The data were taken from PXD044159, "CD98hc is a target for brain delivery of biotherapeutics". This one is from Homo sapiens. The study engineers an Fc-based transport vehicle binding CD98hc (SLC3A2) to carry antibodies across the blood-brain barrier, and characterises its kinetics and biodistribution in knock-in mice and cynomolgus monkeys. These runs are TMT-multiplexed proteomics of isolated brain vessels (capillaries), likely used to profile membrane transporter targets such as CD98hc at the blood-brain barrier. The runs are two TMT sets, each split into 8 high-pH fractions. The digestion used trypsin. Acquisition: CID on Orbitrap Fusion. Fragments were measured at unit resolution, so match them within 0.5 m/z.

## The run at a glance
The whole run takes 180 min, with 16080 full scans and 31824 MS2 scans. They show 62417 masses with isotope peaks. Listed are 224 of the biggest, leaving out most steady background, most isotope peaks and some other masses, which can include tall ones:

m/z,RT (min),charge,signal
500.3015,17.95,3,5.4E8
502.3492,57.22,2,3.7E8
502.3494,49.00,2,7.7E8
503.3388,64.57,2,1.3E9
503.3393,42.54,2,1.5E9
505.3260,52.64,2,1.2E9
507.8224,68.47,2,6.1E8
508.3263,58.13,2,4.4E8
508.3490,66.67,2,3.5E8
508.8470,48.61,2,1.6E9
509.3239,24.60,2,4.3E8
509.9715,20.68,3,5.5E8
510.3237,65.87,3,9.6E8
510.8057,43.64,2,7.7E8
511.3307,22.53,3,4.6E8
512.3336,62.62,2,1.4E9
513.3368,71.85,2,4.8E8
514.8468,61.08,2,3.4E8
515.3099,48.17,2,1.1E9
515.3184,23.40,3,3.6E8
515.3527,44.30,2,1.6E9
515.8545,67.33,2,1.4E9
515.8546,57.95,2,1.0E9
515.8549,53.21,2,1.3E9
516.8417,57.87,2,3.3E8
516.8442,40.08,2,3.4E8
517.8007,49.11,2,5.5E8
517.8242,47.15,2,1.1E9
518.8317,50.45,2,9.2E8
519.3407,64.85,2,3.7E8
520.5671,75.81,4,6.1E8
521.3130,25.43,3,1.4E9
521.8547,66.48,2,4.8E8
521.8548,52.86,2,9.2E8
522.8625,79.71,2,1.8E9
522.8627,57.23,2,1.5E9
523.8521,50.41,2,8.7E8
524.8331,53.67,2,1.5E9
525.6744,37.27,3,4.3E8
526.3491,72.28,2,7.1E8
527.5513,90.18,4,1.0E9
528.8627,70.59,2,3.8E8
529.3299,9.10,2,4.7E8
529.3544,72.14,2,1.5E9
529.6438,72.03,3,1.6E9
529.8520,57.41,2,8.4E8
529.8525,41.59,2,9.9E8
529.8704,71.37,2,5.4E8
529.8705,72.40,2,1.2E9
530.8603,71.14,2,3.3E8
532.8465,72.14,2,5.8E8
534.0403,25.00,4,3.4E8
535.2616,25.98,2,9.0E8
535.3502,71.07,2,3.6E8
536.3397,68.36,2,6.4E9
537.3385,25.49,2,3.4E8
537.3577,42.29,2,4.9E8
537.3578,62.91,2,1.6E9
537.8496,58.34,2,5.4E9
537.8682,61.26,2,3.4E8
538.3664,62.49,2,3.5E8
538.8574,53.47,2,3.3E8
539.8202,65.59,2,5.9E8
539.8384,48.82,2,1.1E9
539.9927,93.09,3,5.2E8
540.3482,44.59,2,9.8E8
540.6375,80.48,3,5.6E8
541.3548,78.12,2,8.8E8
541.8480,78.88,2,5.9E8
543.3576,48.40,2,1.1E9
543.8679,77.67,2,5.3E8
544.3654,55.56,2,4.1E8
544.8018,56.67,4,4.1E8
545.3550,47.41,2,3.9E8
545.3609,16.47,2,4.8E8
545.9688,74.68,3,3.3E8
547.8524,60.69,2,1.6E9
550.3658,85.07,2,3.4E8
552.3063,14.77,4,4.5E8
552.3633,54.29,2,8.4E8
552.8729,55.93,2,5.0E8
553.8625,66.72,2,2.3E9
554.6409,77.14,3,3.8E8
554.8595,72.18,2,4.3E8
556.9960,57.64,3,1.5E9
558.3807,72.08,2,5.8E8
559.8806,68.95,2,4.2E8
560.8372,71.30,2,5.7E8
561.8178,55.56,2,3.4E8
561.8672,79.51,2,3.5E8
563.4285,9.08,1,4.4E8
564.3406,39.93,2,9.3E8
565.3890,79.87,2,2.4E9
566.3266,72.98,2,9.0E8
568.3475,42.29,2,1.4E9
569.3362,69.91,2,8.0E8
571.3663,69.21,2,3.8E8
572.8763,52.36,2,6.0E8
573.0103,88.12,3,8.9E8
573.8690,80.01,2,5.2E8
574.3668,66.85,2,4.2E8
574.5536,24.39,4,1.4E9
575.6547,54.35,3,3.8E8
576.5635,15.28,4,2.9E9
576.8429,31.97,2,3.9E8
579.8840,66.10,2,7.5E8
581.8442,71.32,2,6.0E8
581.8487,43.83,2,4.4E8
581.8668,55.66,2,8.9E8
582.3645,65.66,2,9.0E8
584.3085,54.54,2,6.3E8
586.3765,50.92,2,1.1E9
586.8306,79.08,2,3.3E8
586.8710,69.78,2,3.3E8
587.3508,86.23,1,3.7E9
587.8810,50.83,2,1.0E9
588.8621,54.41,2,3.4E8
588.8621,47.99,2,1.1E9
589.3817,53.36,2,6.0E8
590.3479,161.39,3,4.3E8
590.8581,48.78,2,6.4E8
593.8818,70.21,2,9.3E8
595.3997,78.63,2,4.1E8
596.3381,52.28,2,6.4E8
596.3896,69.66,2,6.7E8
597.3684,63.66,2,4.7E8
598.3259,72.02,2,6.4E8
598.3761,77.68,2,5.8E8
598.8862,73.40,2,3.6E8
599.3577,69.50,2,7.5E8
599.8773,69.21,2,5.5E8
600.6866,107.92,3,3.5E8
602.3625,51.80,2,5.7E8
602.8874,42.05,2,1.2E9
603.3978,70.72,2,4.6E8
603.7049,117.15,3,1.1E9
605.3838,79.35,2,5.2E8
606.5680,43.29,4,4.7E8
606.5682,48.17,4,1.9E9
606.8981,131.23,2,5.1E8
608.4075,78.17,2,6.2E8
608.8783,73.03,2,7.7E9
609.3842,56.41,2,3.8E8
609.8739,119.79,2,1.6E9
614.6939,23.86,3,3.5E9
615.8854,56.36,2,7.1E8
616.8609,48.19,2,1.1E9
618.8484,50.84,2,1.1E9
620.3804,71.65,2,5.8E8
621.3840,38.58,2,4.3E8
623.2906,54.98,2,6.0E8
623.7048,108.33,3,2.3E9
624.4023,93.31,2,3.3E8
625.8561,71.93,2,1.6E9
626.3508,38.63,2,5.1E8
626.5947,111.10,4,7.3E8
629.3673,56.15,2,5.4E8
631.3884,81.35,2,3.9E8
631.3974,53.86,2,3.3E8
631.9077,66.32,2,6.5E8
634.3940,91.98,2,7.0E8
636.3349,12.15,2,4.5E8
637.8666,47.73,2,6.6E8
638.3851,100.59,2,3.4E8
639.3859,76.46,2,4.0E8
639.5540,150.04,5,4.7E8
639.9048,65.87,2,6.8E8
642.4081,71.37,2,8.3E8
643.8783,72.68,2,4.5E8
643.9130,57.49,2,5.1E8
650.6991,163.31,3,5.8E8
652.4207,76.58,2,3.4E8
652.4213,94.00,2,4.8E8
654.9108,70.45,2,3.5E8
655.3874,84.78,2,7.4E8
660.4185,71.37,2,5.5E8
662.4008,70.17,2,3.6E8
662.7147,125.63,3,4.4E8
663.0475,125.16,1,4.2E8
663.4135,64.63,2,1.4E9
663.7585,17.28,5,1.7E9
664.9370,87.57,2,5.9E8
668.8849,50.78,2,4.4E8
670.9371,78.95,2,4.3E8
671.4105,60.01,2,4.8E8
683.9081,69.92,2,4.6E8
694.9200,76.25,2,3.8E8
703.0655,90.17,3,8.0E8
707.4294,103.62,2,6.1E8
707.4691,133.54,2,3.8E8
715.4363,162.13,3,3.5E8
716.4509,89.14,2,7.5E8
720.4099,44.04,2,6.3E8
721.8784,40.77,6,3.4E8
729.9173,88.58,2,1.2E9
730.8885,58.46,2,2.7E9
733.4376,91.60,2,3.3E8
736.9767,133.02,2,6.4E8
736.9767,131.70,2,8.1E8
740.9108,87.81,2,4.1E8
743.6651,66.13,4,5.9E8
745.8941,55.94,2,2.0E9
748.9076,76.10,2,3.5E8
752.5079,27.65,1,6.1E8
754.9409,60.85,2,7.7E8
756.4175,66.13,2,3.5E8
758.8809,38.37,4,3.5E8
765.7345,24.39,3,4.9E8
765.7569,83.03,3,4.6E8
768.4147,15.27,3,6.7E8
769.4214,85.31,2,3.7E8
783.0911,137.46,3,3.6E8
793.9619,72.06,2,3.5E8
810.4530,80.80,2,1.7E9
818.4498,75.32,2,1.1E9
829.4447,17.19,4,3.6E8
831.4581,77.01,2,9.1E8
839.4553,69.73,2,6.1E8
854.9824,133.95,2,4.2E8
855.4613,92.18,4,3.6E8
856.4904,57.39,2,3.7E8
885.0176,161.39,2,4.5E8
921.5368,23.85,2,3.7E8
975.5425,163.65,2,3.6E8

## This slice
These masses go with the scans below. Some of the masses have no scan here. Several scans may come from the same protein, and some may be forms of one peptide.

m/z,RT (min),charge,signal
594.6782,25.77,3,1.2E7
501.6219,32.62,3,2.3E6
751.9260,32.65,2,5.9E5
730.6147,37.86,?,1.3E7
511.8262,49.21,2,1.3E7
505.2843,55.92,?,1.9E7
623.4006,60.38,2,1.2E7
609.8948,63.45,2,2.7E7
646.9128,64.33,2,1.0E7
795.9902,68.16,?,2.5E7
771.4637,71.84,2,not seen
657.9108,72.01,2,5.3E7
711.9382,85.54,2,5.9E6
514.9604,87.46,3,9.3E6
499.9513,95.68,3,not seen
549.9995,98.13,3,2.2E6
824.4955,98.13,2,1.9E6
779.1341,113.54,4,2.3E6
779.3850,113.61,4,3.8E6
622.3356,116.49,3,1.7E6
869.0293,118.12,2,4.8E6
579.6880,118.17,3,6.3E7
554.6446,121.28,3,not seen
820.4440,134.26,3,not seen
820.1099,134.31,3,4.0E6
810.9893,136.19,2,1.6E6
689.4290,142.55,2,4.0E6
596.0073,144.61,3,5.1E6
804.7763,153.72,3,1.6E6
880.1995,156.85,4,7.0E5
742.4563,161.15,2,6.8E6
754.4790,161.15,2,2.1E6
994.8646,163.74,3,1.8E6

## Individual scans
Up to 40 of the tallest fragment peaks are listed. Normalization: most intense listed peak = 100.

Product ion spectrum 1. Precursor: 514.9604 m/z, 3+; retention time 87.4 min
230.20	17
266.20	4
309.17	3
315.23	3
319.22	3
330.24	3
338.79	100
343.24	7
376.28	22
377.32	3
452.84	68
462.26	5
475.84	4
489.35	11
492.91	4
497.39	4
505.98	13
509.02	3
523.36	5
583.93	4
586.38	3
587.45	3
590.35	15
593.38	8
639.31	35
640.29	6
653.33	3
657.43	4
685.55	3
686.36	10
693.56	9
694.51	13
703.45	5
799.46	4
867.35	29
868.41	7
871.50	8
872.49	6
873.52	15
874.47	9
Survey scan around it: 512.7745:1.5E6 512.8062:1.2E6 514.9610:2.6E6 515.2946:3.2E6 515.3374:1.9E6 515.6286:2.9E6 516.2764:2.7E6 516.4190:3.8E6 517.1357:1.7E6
Candidates, best first:
1. [TMT6plex]-FFDIDSGRK[TMT6plex]	confident, 99%
Annotated peaks: 338.79: y(4)++; 452.84: y(6)++; 639.31: b(3)+; 867.35: b(5)+; 376.28: y(1)+; 868.41: b(5)+ 13C; 640.29: b(3)+ 13C; 583.93: y(8)++

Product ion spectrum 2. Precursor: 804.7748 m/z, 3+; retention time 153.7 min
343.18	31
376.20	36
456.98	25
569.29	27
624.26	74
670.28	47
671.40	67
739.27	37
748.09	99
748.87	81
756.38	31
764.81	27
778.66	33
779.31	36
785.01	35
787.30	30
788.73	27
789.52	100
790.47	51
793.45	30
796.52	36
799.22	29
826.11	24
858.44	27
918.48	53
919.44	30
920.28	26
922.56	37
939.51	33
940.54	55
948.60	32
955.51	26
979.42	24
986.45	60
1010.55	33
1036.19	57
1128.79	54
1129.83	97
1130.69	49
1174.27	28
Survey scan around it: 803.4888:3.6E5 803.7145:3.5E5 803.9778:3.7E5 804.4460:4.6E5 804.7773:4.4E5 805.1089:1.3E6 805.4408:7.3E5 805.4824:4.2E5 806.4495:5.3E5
Candidates, best first: unidentified

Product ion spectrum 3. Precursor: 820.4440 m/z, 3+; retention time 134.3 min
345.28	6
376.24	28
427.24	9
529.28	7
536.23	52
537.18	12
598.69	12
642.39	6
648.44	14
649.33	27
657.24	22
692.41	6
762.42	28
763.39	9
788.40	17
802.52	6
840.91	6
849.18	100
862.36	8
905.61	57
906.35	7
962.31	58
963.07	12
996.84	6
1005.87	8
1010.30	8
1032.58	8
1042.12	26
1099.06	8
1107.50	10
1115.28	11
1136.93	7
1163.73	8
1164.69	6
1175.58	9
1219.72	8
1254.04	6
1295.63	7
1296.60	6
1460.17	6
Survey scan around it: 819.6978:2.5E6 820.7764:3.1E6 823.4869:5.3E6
Candidates, best first:
1. [TMT6plex]-DPSQPQQWVSSQVLLC[Carbamidomethyl]K[TMT6plex] picked at isotope +1	fairly confident, 90%
Annotated peaks: 849.18: b(13)++; 962.31: b(15)++; 905.61: b(14)++; 536.23: y(2)+; 762.42: y(4)+; 376.24: y(1)+; 649.33: y(3)+; 1042.12: b(16)++; 657.24: b(4)+; 648.44: b(9)++; 537.18: y(2)+ 13C; 598.69: b(8)++; 763.39: y(4)+ 13C; 1163.73: y(8)+; 529.28: b(3)+; 1295.63: b(9)+; 1296.60: b(9)+ 13C; 345.28: b(1)+; 1164.69: y(8)+ 13C

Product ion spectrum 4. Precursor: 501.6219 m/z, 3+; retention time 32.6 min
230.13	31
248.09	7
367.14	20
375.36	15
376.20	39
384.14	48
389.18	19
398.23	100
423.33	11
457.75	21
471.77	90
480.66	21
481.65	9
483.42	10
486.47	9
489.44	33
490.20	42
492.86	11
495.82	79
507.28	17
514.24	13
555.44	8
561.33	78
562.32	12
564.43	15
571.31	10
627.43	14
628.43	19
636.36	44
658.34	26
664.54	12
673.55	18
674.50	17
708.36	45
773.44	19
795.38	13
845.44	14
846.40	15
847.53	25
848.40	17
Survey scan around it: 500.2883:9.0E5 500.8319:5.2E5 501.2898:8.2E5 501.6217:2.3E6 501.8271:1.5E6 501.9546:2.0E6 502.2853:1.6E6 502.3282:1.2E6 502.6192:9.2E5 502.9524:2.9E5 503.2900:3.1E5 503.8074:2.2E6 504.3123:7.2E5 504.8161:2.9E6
Candidates, best first:
1. [TMT6plex]-NINSHFANK[TMT6plex]	confident, 99%
Annotated peaks: 398.23: b(5)++; 471.77: b(6)++; 495.82: precursor-H2O+++; 561.33: y(3)+; 708.36: y(4)+; 490.20: y(2)+; 376.20: y(1)+; 658.34: b(4)+; 457.75: y(6)-H2O++; 389.18: b(5)-H2O++; 507.28: b(7)++; 564.43: b(8)++; 845.44: y(5)+; 795.38: b(5)+; 562.32: y(3)+ 13C; 423.33: y(5)++; 571.31: b(3)+; 555.44: b(8)-H2O++

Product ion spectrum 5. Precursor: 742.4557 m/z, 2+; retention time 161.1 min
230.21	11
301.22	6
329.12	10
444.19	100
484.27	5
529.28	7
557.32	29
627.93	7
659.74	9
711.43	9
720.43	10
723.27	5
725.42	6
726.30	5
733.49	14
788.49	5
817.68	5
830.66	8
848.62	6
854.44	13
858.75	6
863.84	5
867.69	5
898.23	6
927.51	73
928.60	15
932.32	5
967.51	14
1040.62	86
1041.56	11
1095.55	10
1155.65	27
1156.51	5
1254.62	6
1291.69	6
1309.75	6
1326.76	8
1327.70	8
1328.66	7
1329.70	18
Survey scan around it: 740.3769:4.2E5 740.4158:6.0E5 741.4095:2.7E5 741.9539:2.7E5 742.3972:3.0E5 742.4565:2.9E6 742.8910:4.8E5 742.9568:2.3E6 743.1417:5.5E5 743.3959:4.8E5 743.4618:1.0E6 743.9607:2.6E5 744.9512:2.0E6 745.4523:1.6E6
Candidates, best first:
1. [TMT6plex]-VDIPSLIQTIR	confident, 99%
Annotated peaks: 444.19: b(2)+; 1040.62: y(9)+; 927.51: y(8)+; 557.32: b(3)+; 1155.65: y(10)+; 928.60: y(8)+ 13C; 967.51: b(7)+; 733.49: precursor-H2O++; 854.44: b(6)+; 1041.56: y(9)+ 13C; 1095.55: b(8)+; 329.12: b(1)+; 529.28: a(3)+; 301.22: a(1)+; 1291.69: b(10)-H2O+; 1309.75: b(10)+; 725.42: y(6)-H2O+; 1156.51: y(10)+ 13C; 723.27: b(5)-H2O+

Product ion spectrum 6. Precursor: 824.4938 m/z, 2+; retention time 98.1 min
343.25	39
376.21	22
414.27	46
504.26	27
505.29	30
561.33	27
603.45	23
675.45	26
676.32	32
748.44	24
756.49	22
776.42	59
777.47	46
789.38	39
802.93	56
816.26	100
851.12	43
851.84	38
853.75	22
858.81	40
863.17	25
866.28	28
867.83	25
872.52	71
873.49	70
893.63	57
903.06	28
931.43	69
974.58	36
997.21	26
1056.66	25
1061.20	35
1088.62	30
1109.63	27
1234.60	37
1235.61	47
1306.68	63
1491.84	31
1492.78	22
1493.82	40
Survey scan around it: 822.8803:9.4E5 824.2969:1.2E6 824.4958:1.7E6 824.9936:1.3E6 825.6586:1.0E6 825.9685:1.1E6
Candidates, best first:
1. [TMT6plex]-IAFNTPTAVQK[TMT6plex]	confident, 99%
Annotated peaks: 872.52: y(6)+; 776.42: b(5)+; 414.27: b(2)+; 343.25: b(1)+; 1234.60: y(9)+; 974.58: b(7)+; 504.26: y(2)+; 561.33: b(3)+; 675.45: b(4)+; 748.44: a(5)+; 603.45: y(3)+; 376.21: y(1)+

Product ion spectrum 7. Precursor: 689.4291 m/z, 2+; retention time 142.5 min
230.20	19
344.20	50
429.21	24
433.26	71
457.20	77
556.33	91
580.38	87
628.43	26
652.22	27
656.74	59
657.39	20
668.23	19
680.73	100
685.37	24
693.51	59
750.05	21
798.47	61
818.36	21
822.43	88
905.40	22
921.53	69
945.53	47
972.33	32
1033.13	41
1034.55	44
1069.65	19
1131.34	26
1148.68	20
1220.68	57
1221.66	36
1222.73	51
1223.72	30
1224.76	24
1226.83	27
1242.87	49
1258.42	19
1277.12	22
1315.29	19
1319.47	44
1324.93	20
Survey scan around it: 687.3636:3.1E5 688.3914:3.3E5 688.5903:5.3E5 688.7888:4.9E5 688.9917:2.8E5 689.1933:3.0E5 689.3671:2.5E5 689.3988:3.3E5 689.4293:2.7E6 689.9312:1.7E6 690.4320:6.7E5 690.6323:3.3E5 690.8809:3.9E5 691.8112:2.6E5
Candidates, best first:
1. [TMT6plex]-NLVELFGK[TMT6plex]	confident, 99%
Annotated peaks: 680.73: precursor-H2O++; 556.33: b(3)+; 822.43: y(5)+; 580.38: y(3)+; 457.20: b(2)+; 433.26: y(2)+; 921.53: y(6)+; 798.47: b(5)+; 693.51: y(4)+; 344.20: b(1)+; 945.53: b(6)+; 1034.55: y(7)+; 429.21: a(2)+; 685.37: b(4)+; 657.39: a(4)+

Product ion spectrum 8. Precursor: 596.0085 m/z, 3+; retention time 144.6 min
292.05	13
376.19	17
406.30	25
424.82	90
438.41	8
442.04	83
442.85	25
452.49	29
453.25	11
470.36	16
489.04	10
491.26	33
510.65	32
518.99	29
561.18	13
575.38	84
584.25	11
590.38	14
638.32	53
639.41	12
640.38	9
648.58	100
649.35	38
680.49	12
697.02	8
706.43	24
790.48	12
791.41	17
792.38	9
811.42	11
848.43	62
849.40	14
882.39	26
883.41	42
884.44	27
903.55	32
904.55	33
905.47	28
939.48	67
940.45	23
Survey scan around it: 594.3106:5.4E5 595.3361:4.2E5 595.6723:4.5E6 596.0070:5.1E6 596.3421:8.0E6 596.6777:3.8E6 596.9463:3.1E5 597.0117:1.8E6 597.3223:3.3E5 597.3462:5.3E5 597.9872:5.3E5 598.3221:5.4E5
Candidates, best first: unknown

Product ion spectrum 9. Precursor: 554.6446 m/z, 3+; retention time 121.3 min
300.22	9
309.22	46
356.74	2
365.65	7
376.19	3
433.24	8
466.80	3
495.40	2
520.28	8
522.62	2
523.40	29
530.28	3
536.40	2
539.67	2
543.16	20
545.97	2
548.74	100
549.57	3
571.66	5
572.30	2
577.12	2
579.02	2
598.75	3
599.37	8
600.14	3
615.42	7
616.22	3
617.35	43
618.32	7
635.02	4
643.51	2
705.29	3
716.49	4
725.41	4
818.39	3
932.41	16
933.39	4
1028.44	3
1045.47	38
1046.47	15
Candidates, best first:
1. VLGFC[Carbamidomethyl]QLNLPSGK[TMT6plex]	confident, 99%
Annotated peaks: 548.74: precursor-H2O+++; 309.22: y(4)++; 617.35: y(4)+; 1045.47: b(9)+; 523.40: b(9)++; 543.16: y(8)++; 932.41: b(8)+; 1046.47: b(9)+ 13C; 300.22: y(4)-H2O++; 433.24: y(2)+; 520.28: y(3)+; 599.37: y(4)-H2O+; 615.42: b(11)++; 365.65: y(5)++; 618.32: y(4)+ 13C; 571.66: b(10)++; 933.39: b(8)+ 13C; 725.41: y(11)++; 376.19: y(1)+; 466.80: b(8)++; 1028.44: b(9)-NH3+; 705.29: b(6)+; 818.39: b(7)+

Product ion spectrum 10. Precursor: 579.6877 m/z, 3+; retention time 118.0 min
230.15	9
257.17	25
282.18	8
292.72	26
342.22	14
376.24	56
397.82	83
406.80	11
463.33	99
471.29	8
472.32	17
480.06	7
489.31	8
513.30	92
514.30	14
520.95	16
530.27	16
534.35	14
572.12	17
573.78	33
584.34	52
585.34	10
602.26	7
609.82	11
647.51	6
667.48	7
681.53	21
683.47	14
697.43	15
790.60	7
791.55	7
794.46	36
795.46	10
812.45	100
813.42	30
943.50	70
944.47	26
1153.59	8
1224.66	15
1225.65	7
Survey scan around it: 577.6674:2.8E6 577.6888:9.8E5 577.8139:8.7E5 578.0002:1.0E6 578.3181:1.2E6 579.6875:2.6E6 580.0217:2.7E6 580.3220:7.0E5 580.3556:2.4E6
Candidates, best first:
1. [TMT6plex]-LQIVEMPLAHK[TMT6plex]	confident, 99%
Annotated peaks: 812.45: b(5)+; 463.33: y(6)++; 513.30: y(2)+; 397.82: y(5)++; 943.50: b(6)+; 376.24: y(1)+; 584.34: y(3)+ or b(3)+; 794.46: y(5)+; 573.78: precursor-H2O+++; 813.42: b(5)+ 13C; 944.47: b(6)+ 13C; 292.72: y(3)++ or b(3)++; 257.17: y(2)++; 681.53: b(10)++; 472.32: b(6)++; 520.95: b(7)++; 697.43: y(4)+; 1224.66: b(9)+; 514.30: y(2)+ 13C; 683.47: b(4)+; 342.22: b(4)++; 406.80: b(5)++; 795.46: y(5)+ 13C; 1153.59: y(8)+ or b(8)+; 471.29: b(2)+; 1225.65: b(9)+ 13C

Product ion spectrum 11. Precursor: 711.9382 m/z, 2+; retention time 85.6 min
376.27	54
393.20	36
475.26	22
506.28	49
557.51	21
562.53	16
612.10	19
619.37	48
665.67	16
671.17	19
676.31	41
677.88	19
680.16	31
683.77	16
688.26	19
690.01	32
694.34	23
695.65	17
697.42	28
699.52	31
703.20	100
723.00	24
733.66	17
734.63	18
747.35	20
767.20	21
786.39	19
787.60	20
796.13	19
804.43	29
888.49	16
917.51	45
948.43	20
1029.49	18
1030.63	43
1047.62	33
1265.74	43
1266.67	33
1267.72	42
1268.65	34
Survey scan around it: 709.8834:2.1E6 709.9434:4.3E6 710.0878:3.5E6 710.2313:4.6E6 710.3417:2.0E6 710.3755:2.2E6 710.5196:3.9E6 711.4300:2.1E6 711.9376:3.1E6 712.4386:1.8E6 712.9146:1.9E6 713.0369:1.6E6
Candidates, best first:
1. [TMT6plex]-YLLQNSVK[TMT6plex]	confident, 99%
Annotated peaks: 703.20: precursor-H2O++; 376.27: y(1)+; 506.28: b(2)+; 619.37: b(3)+; 917.51: y(6)+; 1030.63: y(7)+; 676.31: y(4)+; 393.20: b(1)+; 1047.62: b(7)+; 804.43: y(5)+; 475.26: y(2)+; 747.35: b(4)+; 948.43: b(6)+; 786.39: y(5)-H2O+; 1029.49: b(7)-H2O+; 562.53: y(3)+

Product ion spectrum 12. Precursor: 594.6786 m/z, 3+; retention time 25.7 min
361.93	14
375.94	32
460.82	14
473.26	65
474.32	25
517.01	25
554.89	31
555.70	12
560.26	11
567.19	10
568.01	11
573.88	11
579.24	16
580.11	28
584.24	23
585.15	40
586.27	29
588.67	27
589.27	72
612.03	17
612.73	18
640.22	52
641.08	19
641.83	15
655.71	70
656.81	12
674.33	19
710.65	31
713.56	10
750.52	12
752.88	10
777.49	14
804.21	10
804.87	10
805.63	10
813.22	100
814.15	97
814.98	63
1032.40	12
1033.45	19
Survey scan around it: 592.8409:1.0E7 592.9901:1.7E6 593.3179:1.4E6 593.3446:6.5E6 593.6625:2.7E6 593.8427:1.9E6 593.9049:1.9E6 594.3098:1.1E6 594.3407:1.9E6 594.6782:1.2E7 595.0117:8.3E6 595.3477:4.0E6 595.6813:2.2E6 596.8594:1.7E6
Candidates, best first:
1. [TMT6plex]-K[TMT6plex]YPTC[Carbamidomethyl]NSPK[TMT6plex]	confident, 99%
Annotated peaks: 655.71: b(7)++; 473.26: y(2)+; 375.94: b(2)++ or y(1)+; 554.89: b(5)++; 588.67: precursor-H2O+++; 517.01: y(7)++; 474.32: y(2)+ 13C; 674.33: y(4)+; 612.03: b(6)++; 750.52: b(2)+; 1032.40: y(7)+; 560.26: y(3)+

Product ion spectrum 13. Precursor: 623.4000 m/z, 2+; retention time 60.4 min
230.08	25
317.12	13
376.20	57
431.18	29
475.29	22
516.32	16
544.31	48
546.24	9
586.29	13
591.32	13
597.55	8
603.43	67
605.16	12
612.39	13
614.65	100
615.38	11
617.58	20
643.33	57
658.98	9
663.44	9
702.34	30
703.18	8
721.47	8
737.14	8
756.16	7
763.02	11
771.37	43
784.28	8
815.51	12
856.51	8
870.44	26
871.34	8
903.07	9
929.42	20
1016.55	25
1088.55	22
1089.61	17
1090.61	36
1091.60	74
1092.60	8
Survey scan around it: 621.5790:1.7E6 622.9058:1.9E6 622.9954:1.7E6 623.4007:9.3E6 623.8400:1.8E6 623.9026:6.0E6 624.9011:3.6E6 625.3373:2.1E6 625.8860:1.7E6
Candidates, best first:
1. [TMT6plex]-SNLVQVK[TMT6plex]	confident, 99%
Annotated peaks: 614.65: precursor-H2O++; 603.43: y(3)+; 643.33: b(4)+; 376.20: y(1)+; 544.31: b(3)+; 771.37: b(5)+; 702.34: y(4)+; 431.18: b(2)+; 870.44: b(6)+; 475.29: y(2)+; 929.42: y(6)+; 516.32: a(3)+; 317.12: b(1)+; 586.29: y(3)-NH3+; 815.51: y(5)+; 703.18: y(4)+ 13C; 871.34: b(6)+ 13C

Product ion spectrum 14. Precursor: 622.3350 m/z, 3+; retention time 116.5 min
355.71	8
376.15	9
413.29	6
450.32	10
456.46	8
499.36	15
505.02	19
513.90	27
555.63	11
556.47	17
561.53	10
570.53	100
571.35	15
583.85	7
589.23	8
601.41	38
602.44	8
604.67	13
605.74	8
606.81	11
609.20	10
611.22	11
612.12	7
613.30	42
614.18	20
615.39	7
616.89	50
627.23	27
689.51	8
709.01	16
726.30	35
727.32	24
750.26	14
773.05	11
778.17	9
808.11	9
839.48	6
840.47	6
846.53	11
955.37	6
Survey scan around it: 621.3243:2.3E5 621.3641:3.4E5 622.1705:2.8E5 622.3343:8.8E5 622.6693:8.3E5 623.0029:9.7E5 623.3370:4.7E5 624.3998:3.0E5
Candidates, best first:
1. [TMT6plex]-HPFVDSNLLYQFR	confident, 99%
Annotated peaks: 570.53: b(8)++; 613.30: y(4)+; 726.30: y(5)+; 513.90: b(7)++; 614.18: y(4)+ 13C; 750.26: y(12)++; 611.22: b(3)+; 450.32: y(3)+; 355.71: b(4)++; 413.29: b(5)++; 839.48: y(6)+

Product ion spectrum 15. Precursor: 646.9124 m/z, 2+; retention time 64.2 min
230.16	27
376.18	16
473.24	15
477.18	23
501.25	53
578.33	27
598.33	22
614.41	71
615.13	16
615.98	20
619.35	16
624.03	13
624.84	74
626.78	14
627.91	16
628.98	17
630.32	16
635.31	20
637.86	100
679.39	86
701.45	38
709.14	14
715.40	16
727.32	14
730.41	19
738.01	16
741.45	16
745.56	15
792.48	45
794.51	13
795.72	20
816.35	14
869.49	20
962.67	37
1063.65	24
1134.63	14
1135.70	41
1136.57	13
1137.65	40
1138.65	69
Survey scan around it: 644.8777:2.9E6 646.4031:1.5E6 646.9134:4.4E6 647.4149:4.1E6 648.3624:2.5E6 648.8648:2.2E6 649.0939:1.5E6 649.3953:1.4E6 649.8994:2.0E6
Candidates, best first:
1. [TMT6plex]-TGLITTTK[TMT6plex]	confident, 99%
Annotated peaks: 637.86: precursor-H2O++; 679.39: y(4)+; 614.41: b(4)+; 501.25: b(3)+; 792.48: y(5)+; 962.67: y(7)+; 578.33: y(3)+; 477.18: y(2)+; 715.40: b(5)+; 376.18: y(1)+; 473.24: a(3)+; 816.35: b(6)+

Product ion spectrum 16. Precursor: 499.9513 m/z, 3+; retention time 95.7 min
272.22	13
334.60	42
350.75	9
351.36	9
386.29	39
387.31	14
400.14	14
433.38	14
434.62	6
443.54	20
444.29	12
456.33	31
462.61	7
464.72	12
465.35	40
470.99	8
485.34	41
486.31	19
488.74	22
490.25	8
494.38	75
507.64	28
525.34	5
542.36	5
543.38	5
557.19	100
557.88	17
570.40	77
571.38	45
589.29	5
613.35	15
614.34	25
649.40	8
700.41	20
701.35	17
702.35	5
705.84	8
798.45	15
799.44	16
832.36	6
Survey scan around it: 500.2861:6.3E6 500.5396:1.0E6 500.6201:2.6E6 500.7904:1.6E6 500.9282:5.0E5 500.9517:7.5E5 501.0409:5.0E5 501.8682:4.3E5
Candidates, best first:
1. [TMT6plex]-LNIPMSQVNPR	confident, 99%
Annotated peaks: 557.19: b(8)++; 570.40: b(3)+; 494.38: precursor-H2O+++; 485.34: y(4)+; 386.29: y(3)+; 507.64: b(7)++; 614.34: b(9)++; 700.41: y(6)+; 443.54: b(6)++; 613.35: y(5)+; 798.45: b(5)+; 387.31: y(3)+ 13C; 272.22: y(2)+; 464.72: y(8)++; 350.75: y(6)++; 649.40: b(4)-H2O+; 542.36: a(3)+

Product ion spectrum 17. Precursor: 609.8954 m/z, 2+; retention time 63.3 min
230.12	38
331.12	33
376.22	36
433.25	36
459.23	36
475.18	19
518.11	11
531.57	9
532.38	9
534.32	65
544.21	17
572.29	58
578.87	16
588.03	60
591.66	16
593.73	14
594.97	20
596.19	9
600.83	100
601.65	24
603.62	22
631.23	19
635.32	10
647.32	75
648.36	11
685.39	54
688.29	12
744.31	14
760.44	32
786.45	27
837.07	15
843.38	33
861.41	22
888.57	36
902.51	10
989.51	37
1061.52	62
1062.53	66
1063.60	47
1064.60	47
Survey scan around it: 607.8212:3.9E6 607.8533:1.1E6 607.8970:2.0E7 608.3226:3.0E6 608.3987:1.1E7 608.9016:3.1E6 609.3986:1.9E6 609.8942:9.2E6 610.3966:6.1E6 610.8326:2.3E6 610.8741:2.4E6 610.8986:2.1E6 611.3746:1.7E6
Candidates, best first:
1. [TMT6plex]-TQILTGK[TMT6plex]	confident, 99%
Annotated peaks: 600.83: precursor-H2O++; 647.32: y(4)+; 534.32: y(3)+; 572.29: b(3)+; 685.39: b(4)+; 888.57: y(6)+; 376.22: y(1)+; 459.23: b(2)+; 433.25: y(2)+; 843.38: b(6)+; 331.12: b(1)+; 760.44: y(5)+; 786.45: b(5)+; 544.21: a(3)+; 648.36: y(4)+ 13C

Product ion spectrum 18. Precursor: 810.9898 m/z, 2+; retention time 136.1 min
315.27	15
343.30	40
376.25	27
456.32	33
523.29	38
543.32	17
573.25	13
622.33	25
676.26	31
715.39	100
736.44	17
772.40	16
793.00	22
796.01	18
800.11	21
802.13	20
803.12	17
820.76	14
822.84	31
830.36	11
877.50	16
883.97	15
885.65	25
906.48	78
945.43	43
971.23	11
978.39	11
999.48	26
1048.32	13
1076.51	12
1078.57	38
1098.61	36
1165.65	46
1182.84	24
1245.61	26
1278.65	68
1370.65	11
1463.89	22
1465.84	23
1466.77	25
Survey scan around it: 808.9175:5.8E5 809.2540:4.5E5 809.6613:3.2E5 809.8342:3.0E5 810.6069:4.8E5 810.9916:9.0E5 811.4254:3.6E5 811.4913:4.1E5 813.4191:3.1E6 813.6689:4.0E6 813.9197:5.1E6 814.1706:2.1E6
Candidates, best first:
1. [TMT6plex]-IISGDVANVFK[TMT6plex]	confident, 99%
Annotated peaks: 715.39: b(5)+; 906.48: y(6)+; 1278.65: y(10)+; 1165.65: y(9)+; 343.30: b(1)+; 1078.57: y(8)+; 523.29: y(2)+; 1098.61: b(9)+; 456.32: b(2)+; 376.25: y(1)+; 1245.61: b(10)+; 999.48: b(8)+; 622.33: y(3)+; 802.13: precursor-H2O++; 543.32: b(3)+; 736.44: y(4)+; 315.27: a(1)+

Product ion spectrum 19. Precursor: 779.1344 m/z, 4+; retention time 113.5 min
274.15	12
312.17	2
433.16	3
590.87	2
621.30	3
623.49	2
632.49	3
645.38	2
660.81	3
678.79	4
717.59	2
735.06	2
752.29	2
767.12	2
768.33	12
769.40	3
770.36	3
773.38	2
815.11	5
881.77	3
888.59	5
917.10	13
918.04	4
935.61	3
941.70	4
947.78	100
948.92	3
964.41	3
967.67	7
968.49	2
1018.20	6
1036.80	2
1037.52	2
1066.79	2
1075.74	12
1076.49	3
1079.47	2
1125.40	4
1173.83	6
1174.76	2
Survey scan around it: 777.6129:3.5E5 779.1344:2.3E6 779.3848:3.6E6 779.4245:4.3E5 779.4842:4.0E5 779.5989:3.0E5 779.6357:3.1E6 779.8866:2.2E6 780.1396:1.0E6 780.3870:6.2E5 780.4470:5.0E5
Candidates, best first:
1. [TMT6plex]-GSSC[Carbamidomethyl]FPVDTTGFC[Carbamidomethyl]LHSAIYAARPDVR	confident, 99%
Annotated peaks: 947.78: b(24)+++; 917.10: y(16)++; 274.15: y(2)+; 1075.74: y(19)++; 768.33: b(5)+; 967.67: y(17)++; 1173.83: y(21)++; 1018.20: y(18)++; 888.59: y(15)++; 815.11: y(14)++; 621.30: b(4)+; 769.40: b(5)+ 13C; 964.41: b(7)+; 1079.47: b(8)+; 735.06: y(13)++

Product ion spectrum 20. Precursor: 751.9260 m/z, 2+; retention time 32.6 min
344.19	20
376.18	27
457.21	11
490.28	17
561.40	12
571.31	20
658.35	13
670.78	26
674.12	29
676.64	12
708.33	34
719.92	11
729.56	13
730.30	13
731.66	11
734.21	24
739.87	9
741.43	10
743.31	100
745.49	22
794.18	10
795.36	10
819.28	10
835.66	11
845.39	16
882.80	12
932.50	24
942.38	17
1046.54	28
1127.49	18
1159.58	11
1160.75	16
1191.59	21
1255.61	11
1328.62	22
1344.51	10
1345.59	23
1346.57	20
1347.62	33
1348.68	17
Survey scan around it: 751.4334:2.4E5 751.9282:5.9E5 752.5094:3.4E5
Same neutral mass as scan 4, in a different charge state and at about the same time. Recurring here: scan 4's b(3)+, b(4)+, b(5)+, y(1)+, y(2)+, y(3)+, y(4)+ and y(5)+.
Candidates, best first:
1. [TMT6plex]-NINSHFANK[TMT6plex]	confident, 99%
Annotated peaks: 743.31: precursor-H2O++; 708.33: y(4)+; 1046.54: y(7)+; 376.18: y(1)+; 932.50: y(6)+; 571.31: b(3)+; 344.19: b(1)+; 1127.49: b(8)+; 490.28: y(2)+; 942.38: b(6)+; 845.39: y(5)+; 658.35: b(4)+; 561.40: y(3)+; 1159.58: y(8)+; 457.21: b(2)+; 795.36: b(5)+

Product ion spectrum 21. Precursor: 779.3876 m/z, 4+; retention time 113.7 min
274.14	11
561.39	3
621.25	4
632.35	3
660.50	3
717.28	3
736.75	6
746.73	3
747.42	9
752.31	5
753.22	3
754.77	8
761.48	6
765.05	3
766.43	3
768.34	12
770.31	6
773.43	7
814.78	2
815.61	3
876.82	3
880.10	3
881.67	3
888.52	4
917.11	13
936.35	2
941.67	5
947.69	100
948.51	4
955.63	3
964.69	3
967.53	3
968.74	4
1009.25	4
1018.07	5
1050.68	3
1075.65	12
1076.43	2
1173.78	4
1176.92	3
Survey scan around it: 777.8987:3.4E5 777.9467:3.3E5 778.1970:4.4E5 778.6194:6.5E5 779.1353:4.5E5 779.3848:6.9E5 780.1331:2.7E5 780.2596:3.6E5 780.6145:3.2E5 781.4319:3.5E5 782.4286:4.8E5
Candidates, best first:
1. [TMT6plex]-GSSC[Carbamidomethyl]FPVDTTGFC[Carbamidomethyl]LHSAIYAARPDVR picked at isotope +1	fairly confident, 90%
Annotated peaks: 947.69: b(24)+++ or y(8)+; 917.11: y(16)++; 1075.65: y(19)++; 768.34: b(5)+; 274.14: y(2)+; 1018.07: y(18)++; 888.52: y(15)++; 1173.78: y(21)++; 621.25: b(4)+; 967.53: y(17)++; 766.43: y(7)-H2O+

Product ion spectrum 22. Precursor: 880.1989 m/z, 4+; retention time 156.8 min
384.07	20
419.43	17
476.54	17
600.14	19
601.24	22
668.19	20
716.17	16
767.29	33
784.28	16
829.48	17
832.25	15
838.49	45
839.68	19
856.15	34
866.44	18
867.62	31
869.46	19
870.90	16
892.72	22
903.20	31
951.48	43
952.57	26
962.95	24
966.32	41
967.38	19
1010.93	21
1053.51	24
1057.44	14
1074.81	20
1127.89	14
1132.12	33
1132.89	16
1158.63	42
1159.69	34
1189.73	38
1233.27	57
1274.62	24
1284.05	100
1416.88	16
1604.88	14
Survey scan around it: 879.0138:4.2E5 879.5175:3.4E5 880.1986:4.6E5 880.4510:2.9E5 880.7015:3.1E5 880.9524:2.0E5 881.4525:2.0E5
Candidates, best first:
1. [TMT6plex]-GFSFVAITSDDESQAMQTVGVHSIVQQLHR picked at isotope +1	tentative, 45%
2. [TMT6plex]-GFSFVAITSDDESQAMQTVGVHSIVQQ[Deamidated]LHR	doubtful, 20%
3. [TMT6plex]-GFSFVAITSDDESQAMQTVGVHSIVQ[Deamidated]QLHR	doubtful, 15%
4. [TMT6plex]-GFSFVAITSDDESQAMQ[Deamidated]TVGVHSIVQQLHR	doubtful, 5%
Annotated peaks (top candidate): 1284.05: y(23)++; 1233.27: y(22)++; 838.49: b(6)+; 951.48: b(7)+; 966.32: y(17)++; 1189.73: y(21)++; 856.15: y(23)+++; 767.29: b(5)+; 1132.12: y(20)++; 952.57: b(7)+ 13C; 1274.62: y(23)-H2O++; 892.72: b(15)++; 1074.81: y(19)++; 668.19: b(4)+; 839.68: b(6)+ 13C

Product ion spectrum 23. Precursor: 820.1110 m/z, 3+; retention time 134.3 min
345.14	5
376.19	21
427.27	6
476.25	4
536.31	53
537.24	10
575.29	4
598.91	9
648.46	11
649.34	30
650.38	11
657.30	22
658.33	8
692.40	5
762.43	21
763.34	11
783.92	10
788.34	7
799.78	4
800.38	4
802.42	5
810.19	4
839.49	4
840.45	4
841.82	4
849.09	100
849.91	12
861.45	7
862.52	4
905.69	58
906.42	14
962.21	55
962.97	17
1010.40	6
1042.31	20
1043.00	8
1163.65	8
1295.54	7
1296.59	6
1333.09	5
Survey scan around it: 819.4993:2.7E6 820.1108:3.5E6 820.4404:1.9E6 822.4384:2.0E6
Candidates, best first:
1. [TMT6plex]-DPSQPQQWVSSQVLLC[Carbamidomethyl]K[TMT6plex]	confident, 99%
Annotated peaks: 849.09: b(13)++; 905.69: b(14)++; 962.21: b(15)++; 536.31: y(2)+; 649.34: y(3)+; 657.30: b(4)+; 376.19: y(1)+; 762.43: y(4)+; 1042.31: b(16)++; 648.46: b(9)++; 650.38: y(3)+ 13C; 763.34: y(4)+ 13C; 537.24: y(2)+ 13C; 598.91: b(8)++; 1163.65: y(8)+; 658.33: b(4)+ 13C; 861.45: y(5)+; 1295.54: b(9)+; 1296.59: b(9)+ 13C; 1010.40: b(7)+; 345.14: b(1)+; 862.52: y(5)+ 13C

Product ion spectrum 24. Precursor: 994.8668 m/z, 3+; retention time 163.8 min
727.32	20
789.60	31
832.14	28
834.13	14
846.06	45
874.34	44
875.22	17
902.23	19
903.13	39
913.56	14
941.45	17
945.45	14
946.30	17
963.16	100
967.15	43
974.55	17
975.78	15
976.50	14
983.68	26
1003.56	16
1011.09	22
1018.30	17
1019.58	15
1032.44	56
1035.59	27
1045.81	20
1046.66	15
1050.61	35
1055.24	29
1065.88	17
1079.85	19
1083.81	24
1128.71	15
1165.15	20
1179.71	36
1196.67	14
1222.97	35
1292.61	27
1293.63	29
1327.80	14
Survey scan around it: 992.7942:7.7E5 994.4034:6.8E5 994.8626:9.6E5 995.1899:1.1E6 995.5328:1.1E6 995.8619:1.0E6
Candidates, best first:
1. [TMT6plex]-VGLVEWHPTTNNILFSAGYDYK[TMT6plex]	confident, 99%
Annotated peaks: 1032.44: y(7)+; 846.06: b(13)++; 874.34: y(5)+; 967.15: y(15)++; 1179.71: y(8)+; 1050.61: b(7)+; 1222.97: b(20)++; 789.60: b(12)++; 1055.24: b(17)++; 1035.59: y(16)++; 1292.61: y(9)+; 1083.81: b(18)++; 1165.15: b(19)++; 727.32: b(5)+; 875.22: y(5)+ 13C; 1019.58: b(16)++; 1128.71: y(17)++; 1327.80: y(21)++; 945.45: y(6)+; 976.50: b(15)++; 913.56: b(6)+

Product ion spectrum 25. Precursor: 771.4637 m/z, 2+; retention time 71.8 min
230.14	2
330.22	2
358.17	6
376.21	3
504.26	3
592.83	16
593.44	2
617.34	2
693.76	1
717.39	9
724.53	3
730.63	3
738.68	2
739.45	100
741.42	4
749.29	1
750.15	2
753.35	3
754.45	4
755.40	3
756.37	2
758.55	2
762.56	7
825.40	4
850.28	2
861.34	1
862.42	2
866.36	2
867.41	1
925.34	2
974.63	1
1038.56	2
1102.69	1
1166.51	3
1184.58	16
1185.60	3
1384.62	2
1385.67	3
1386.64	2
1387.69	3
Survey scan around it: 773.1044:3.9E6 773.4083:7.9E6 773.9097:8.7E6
Candidates, best first:
1. [TMT6plex]-AM[Oxidation]INLHIQK[TMT6plex]	fairly confident, 85%
Annotated peaks: 762.56: precursor-H2O++; 358.17: y(1)-H2O+; 754.45: y(4)+; 504.26: y(2)+; 376.21: y(1)+; 1166.51: b(8)+; 617.34: y(3)+; 1038.56: b(7)+

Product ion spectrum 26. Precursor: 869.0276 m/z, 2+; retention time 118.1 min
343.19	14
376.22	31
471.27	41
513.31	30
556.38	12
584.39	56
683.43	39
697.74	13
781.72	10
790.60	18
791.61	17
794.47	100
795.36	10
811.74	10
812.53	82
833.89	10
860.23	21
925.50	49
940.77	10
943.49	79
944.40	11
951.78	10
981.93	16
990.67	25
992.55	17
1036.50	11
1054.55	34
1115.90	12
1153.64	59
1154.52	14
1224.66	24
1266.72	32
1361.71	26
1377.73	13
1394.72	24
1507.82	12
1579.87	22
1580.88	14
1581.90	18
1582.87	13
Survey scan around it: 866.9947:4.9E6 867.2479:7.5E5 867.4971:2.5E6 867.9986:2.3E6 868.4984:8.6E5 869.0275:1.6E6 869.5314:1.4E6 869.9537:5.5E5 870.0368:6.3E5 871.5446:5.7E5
The same neutral mass as scan 10, at another charge and at about the same time. Recurring here: that scan's b(2)+, b(4)+, b(5)+, b(6)+, b(9)+, y(1)+, y(2)+ and y(5)+.
Candidates, best first:
1. [TMT6plex]-LQIVEMPLAHK[TMT6plex]	confident, 99%
Annotated peaks: 794.47: y(5)+; 812.53: b(5)+; 943.49: b(6)+; 1153.64: y(8)+; 584.39: b(3)+ or y(3)+; 925.50: y(6)+; 471.27: b(2)+; 683.43: b(4)+; 1054.55: y(7)+; 1266.72: y(9)+; 376.22: y(1)+; 513.31: y(2)+; 1361.71: b(10)+; 1224.66: b(9)+; 1394.72: y(10)+; 860.23: precursor-H2O++; 343.19: b(1)+; 1154.52: y(8)+ 13C; 1377.73: y(10)-NH3+; 697.74: y(10)++; 556.38: a(3)+; 944.40: b(6)+ 13C; 1036.50: y(7)-H2O+; 795.36: y(5)+ 13C

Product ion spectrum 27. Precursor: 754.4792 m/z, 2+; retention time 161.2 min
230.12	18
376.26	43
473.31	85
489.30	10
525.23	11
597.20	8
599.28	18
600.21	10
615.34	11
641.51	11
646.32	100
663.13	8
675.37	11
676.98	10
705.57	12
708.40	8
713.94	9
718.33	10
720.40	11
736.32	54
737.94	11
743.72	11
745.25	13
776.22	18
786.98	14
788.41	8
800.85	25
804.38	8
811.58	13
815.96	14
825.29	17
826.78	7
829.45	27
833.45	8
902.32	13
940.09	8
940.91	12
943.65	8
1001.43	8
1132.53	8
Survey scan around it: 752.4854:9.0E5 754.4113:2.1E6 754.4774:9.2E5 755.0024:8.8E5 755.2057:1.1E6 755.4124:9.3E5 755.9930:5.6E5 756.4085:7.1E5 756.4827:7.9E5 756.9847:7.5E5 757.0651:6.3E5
Candidates, best first:
1. [TMT6plex]-TFELISVIK[TMT6plex]	fairly confident, 90%
2. [TMT6plex]-LFMVLWLK[TMT6plex]	doubtful, 10%
Annotated peaks (top candidate): 376.26: y(1)+; 720.40: b(4)+; 675.37: y(4)+; 489.30: y(2)+; 1132.53: b(8)+; 1001.43: b(7)-H2O+; 788.41: y(5)+; 833.45: b(5)+

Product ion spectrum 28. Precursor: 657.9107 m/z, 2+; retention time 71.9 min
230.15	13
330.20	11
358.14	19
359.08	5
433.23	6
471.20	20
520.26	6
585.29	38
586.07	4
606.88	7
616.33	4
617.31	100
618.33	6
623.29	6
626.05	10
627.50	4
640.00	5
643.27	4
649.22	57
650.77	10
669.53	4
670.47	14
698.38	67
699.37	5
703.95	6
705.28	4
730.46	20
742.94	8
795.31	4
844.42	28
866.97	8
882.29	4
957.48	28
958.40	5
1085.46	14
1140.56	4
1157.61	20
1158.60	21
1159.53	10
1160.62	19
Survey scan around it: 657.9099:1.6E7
Relative to scan 9, the neutral mass is about 347.11 Da lighter. Shared peaks include scan 9's y(2)+, y(3)+ and y(4)+. Moved by the same mass: that scan's b(6)+ to 358.14 (b(1)+ here), b(7)+ to 471.20 (b(2)+ here), b(8)+ to 585.29 (b(3)+ here), b(9)+ to 698.38 (b(4)+ here).
Candidates, best first:
1. [TMT6plex]-QLNLPSGK[TMT6plex]	confident, 99%
Annotated peaks: 617.31: y(4)+; 698.38: b(4)+; 649.22: precursor-H2O++; 585.29: b(3)+; 957.48: y(7)+; 844.42: y(6)+; 471.20: b(2)+; 730.46: y(5)+; 358.14: b(1)+; 670.47: a(4)+; 330.20: a(1)+; 433.23: y(2)+; 618.33: y(4)+ 13C; 520.26: y(3)+; 958.40: y(7)+ 13C; 359.08: b(1)+ 13C; 699.37: b(4)+ 13C; 795.31: b(5)+

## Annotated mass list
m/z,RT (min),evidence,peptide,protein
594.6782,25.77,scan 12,[TMT6plex]-K[TMT6plex]YPTC[Carbamidomethyl]NSPK[TMT6plex],PTPRZ1
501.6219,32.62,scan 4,[TMT6plex]-NINSHFANK[TMT6plex],ZW10
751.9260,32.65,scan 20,[TMT6plex]-NINSHFANK[TMT6plex],ZW10
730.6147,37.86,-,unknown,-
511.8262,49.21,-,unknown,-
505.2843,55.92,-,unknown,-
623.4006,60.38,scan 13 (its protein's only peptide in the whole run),[TMT6plex]-SNLVQVK[TMT6plex],ZBTB18 (rests on one peptide)
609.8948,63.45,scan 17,[TMT6plex]-TQILTGK[TMT6plex],ITM2A
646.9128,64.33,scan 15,[TMT6plex]-TGLITTTK[TMT6plex],FAT2
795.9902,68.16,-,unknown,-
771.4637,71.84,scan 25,[TMT6plex]-AM[Oxidation]INLHIQK[TMT6plex],CISD1
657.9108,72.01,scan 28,[TMT6plex]-QLNLPSGK[TMT6plex],ATP1A2
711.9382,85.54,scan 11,[TMT6plex]-YLLQNSVK[TMT6plex],HNRNPK
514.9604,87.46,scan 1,[TMT6plex]-FFDIDSGRK[TMT6plex],ATP2B4
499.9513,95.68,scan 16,[TMT6plex]-LNIPMSQVNPR,ATP1A2
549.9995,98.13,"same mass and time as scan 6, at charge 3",[TMT6plex]-IAFNTPTAVQK[TMT6plex],ITM2A
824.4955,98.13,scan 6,[TMT6plex]-IAFNTPTAVQK[TMT6plex],ITM2A
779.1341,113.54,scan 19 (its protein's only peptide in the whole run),[TMT6plex]-GSSC[Carbamidomethyl]FPVDTTGFC[Carbamidomethyl]LHSAIYAARPDVR,ADD2 (rests on one peptide)
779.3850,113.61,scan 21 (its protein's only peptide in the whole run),[TMT6plex]-GSSC[Carbamidomethyl]FPVDTTGFC[Carbamidomethyl]LHSAIYAARPDVR picked at isotope +1,ADD2 (rests on one peptide)
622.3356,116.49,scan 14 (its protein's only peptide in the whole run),[TMT6plex]-HPFVDSNLLYQFR,DEPTOR (rests on one peptide)
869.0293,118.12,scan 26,[TMT6plex]-LQIVEMPLAHK[TMT6plex],SERPINH1
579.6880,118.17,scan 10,[TMT6plex]-LQIVEMPLAHK[TMT6plex],SERPINH1
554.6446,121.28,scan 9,VLGFC[Carbamidomethyl]QLNLPSGK[TMT6plex],ATP1A2
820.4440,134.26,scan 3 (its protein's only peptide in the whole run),[TMT6plex]-DPSQPQQWVSSQVLLC[Carbamidomethyl]K[TMT6plex] picked at isotope +1,TMEM201 (rests on one peptide)
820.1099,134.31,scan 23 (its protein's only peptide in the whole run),[TMT6plex]-DPSQPQQWVSSQVLLC[Carbamidomethyl]K[TMT6plex],TMEM201 (rests on one peptide)
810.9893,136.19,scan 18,[TMT6plex]-IISGDVANVFK[TMT6plex],FAT2
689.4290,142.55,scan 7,[TMT6plex]-NLVELFGK[TMT6plex],ITM2A
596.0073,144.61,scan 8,unknown,-
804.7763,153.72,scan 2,unknown,-
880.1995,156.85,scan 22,[TMT6plex]-GFSFVAITSDDESQAMQTVGVHSIVQQLHR picked at isotope +1 (modification uncertain),RPS6KA3
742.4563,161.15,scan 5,[TMT6plex]-VDIPSLIQTIR,POMGNT2
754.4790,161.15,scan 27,[TMT6plex]-TFELISVIK[TMT6plex],PTPRZ1
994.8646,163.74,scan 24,[TMT6plex]-VGLVEWHPTTNNILFSAGYDYK[TMT6plex],CORO2B

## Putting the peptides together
- Scans 6, 7 and 17: 3 peptides of Integral membrane protein 2A (ITM2A, O43736). These scans cover residues 4-14, 31-37 and 175-182 of its 263 residues.
- Scans 9, 16 and 28: 3 peptides of Sodium/potassium-transporting ATPase subunit alpha-2 (ATP1A2, P50993). These scans cover residues 549-561 and 645-655 of its 1020 residues.
- Scans 12 and 27: 2 peptides of Receptor-type tyrosine-protein phosphatase zeta (PTPRZ1, P23471). These scans cover residues 52-60 and 2201-2209 of its 2315 residues.
- Scans 15 and 18: 2 peptides of Protocadherin Fat 2 (FAT2, Q9NYQ8). These scans cover residues 73-83 and 412-419 of its 4349 residues.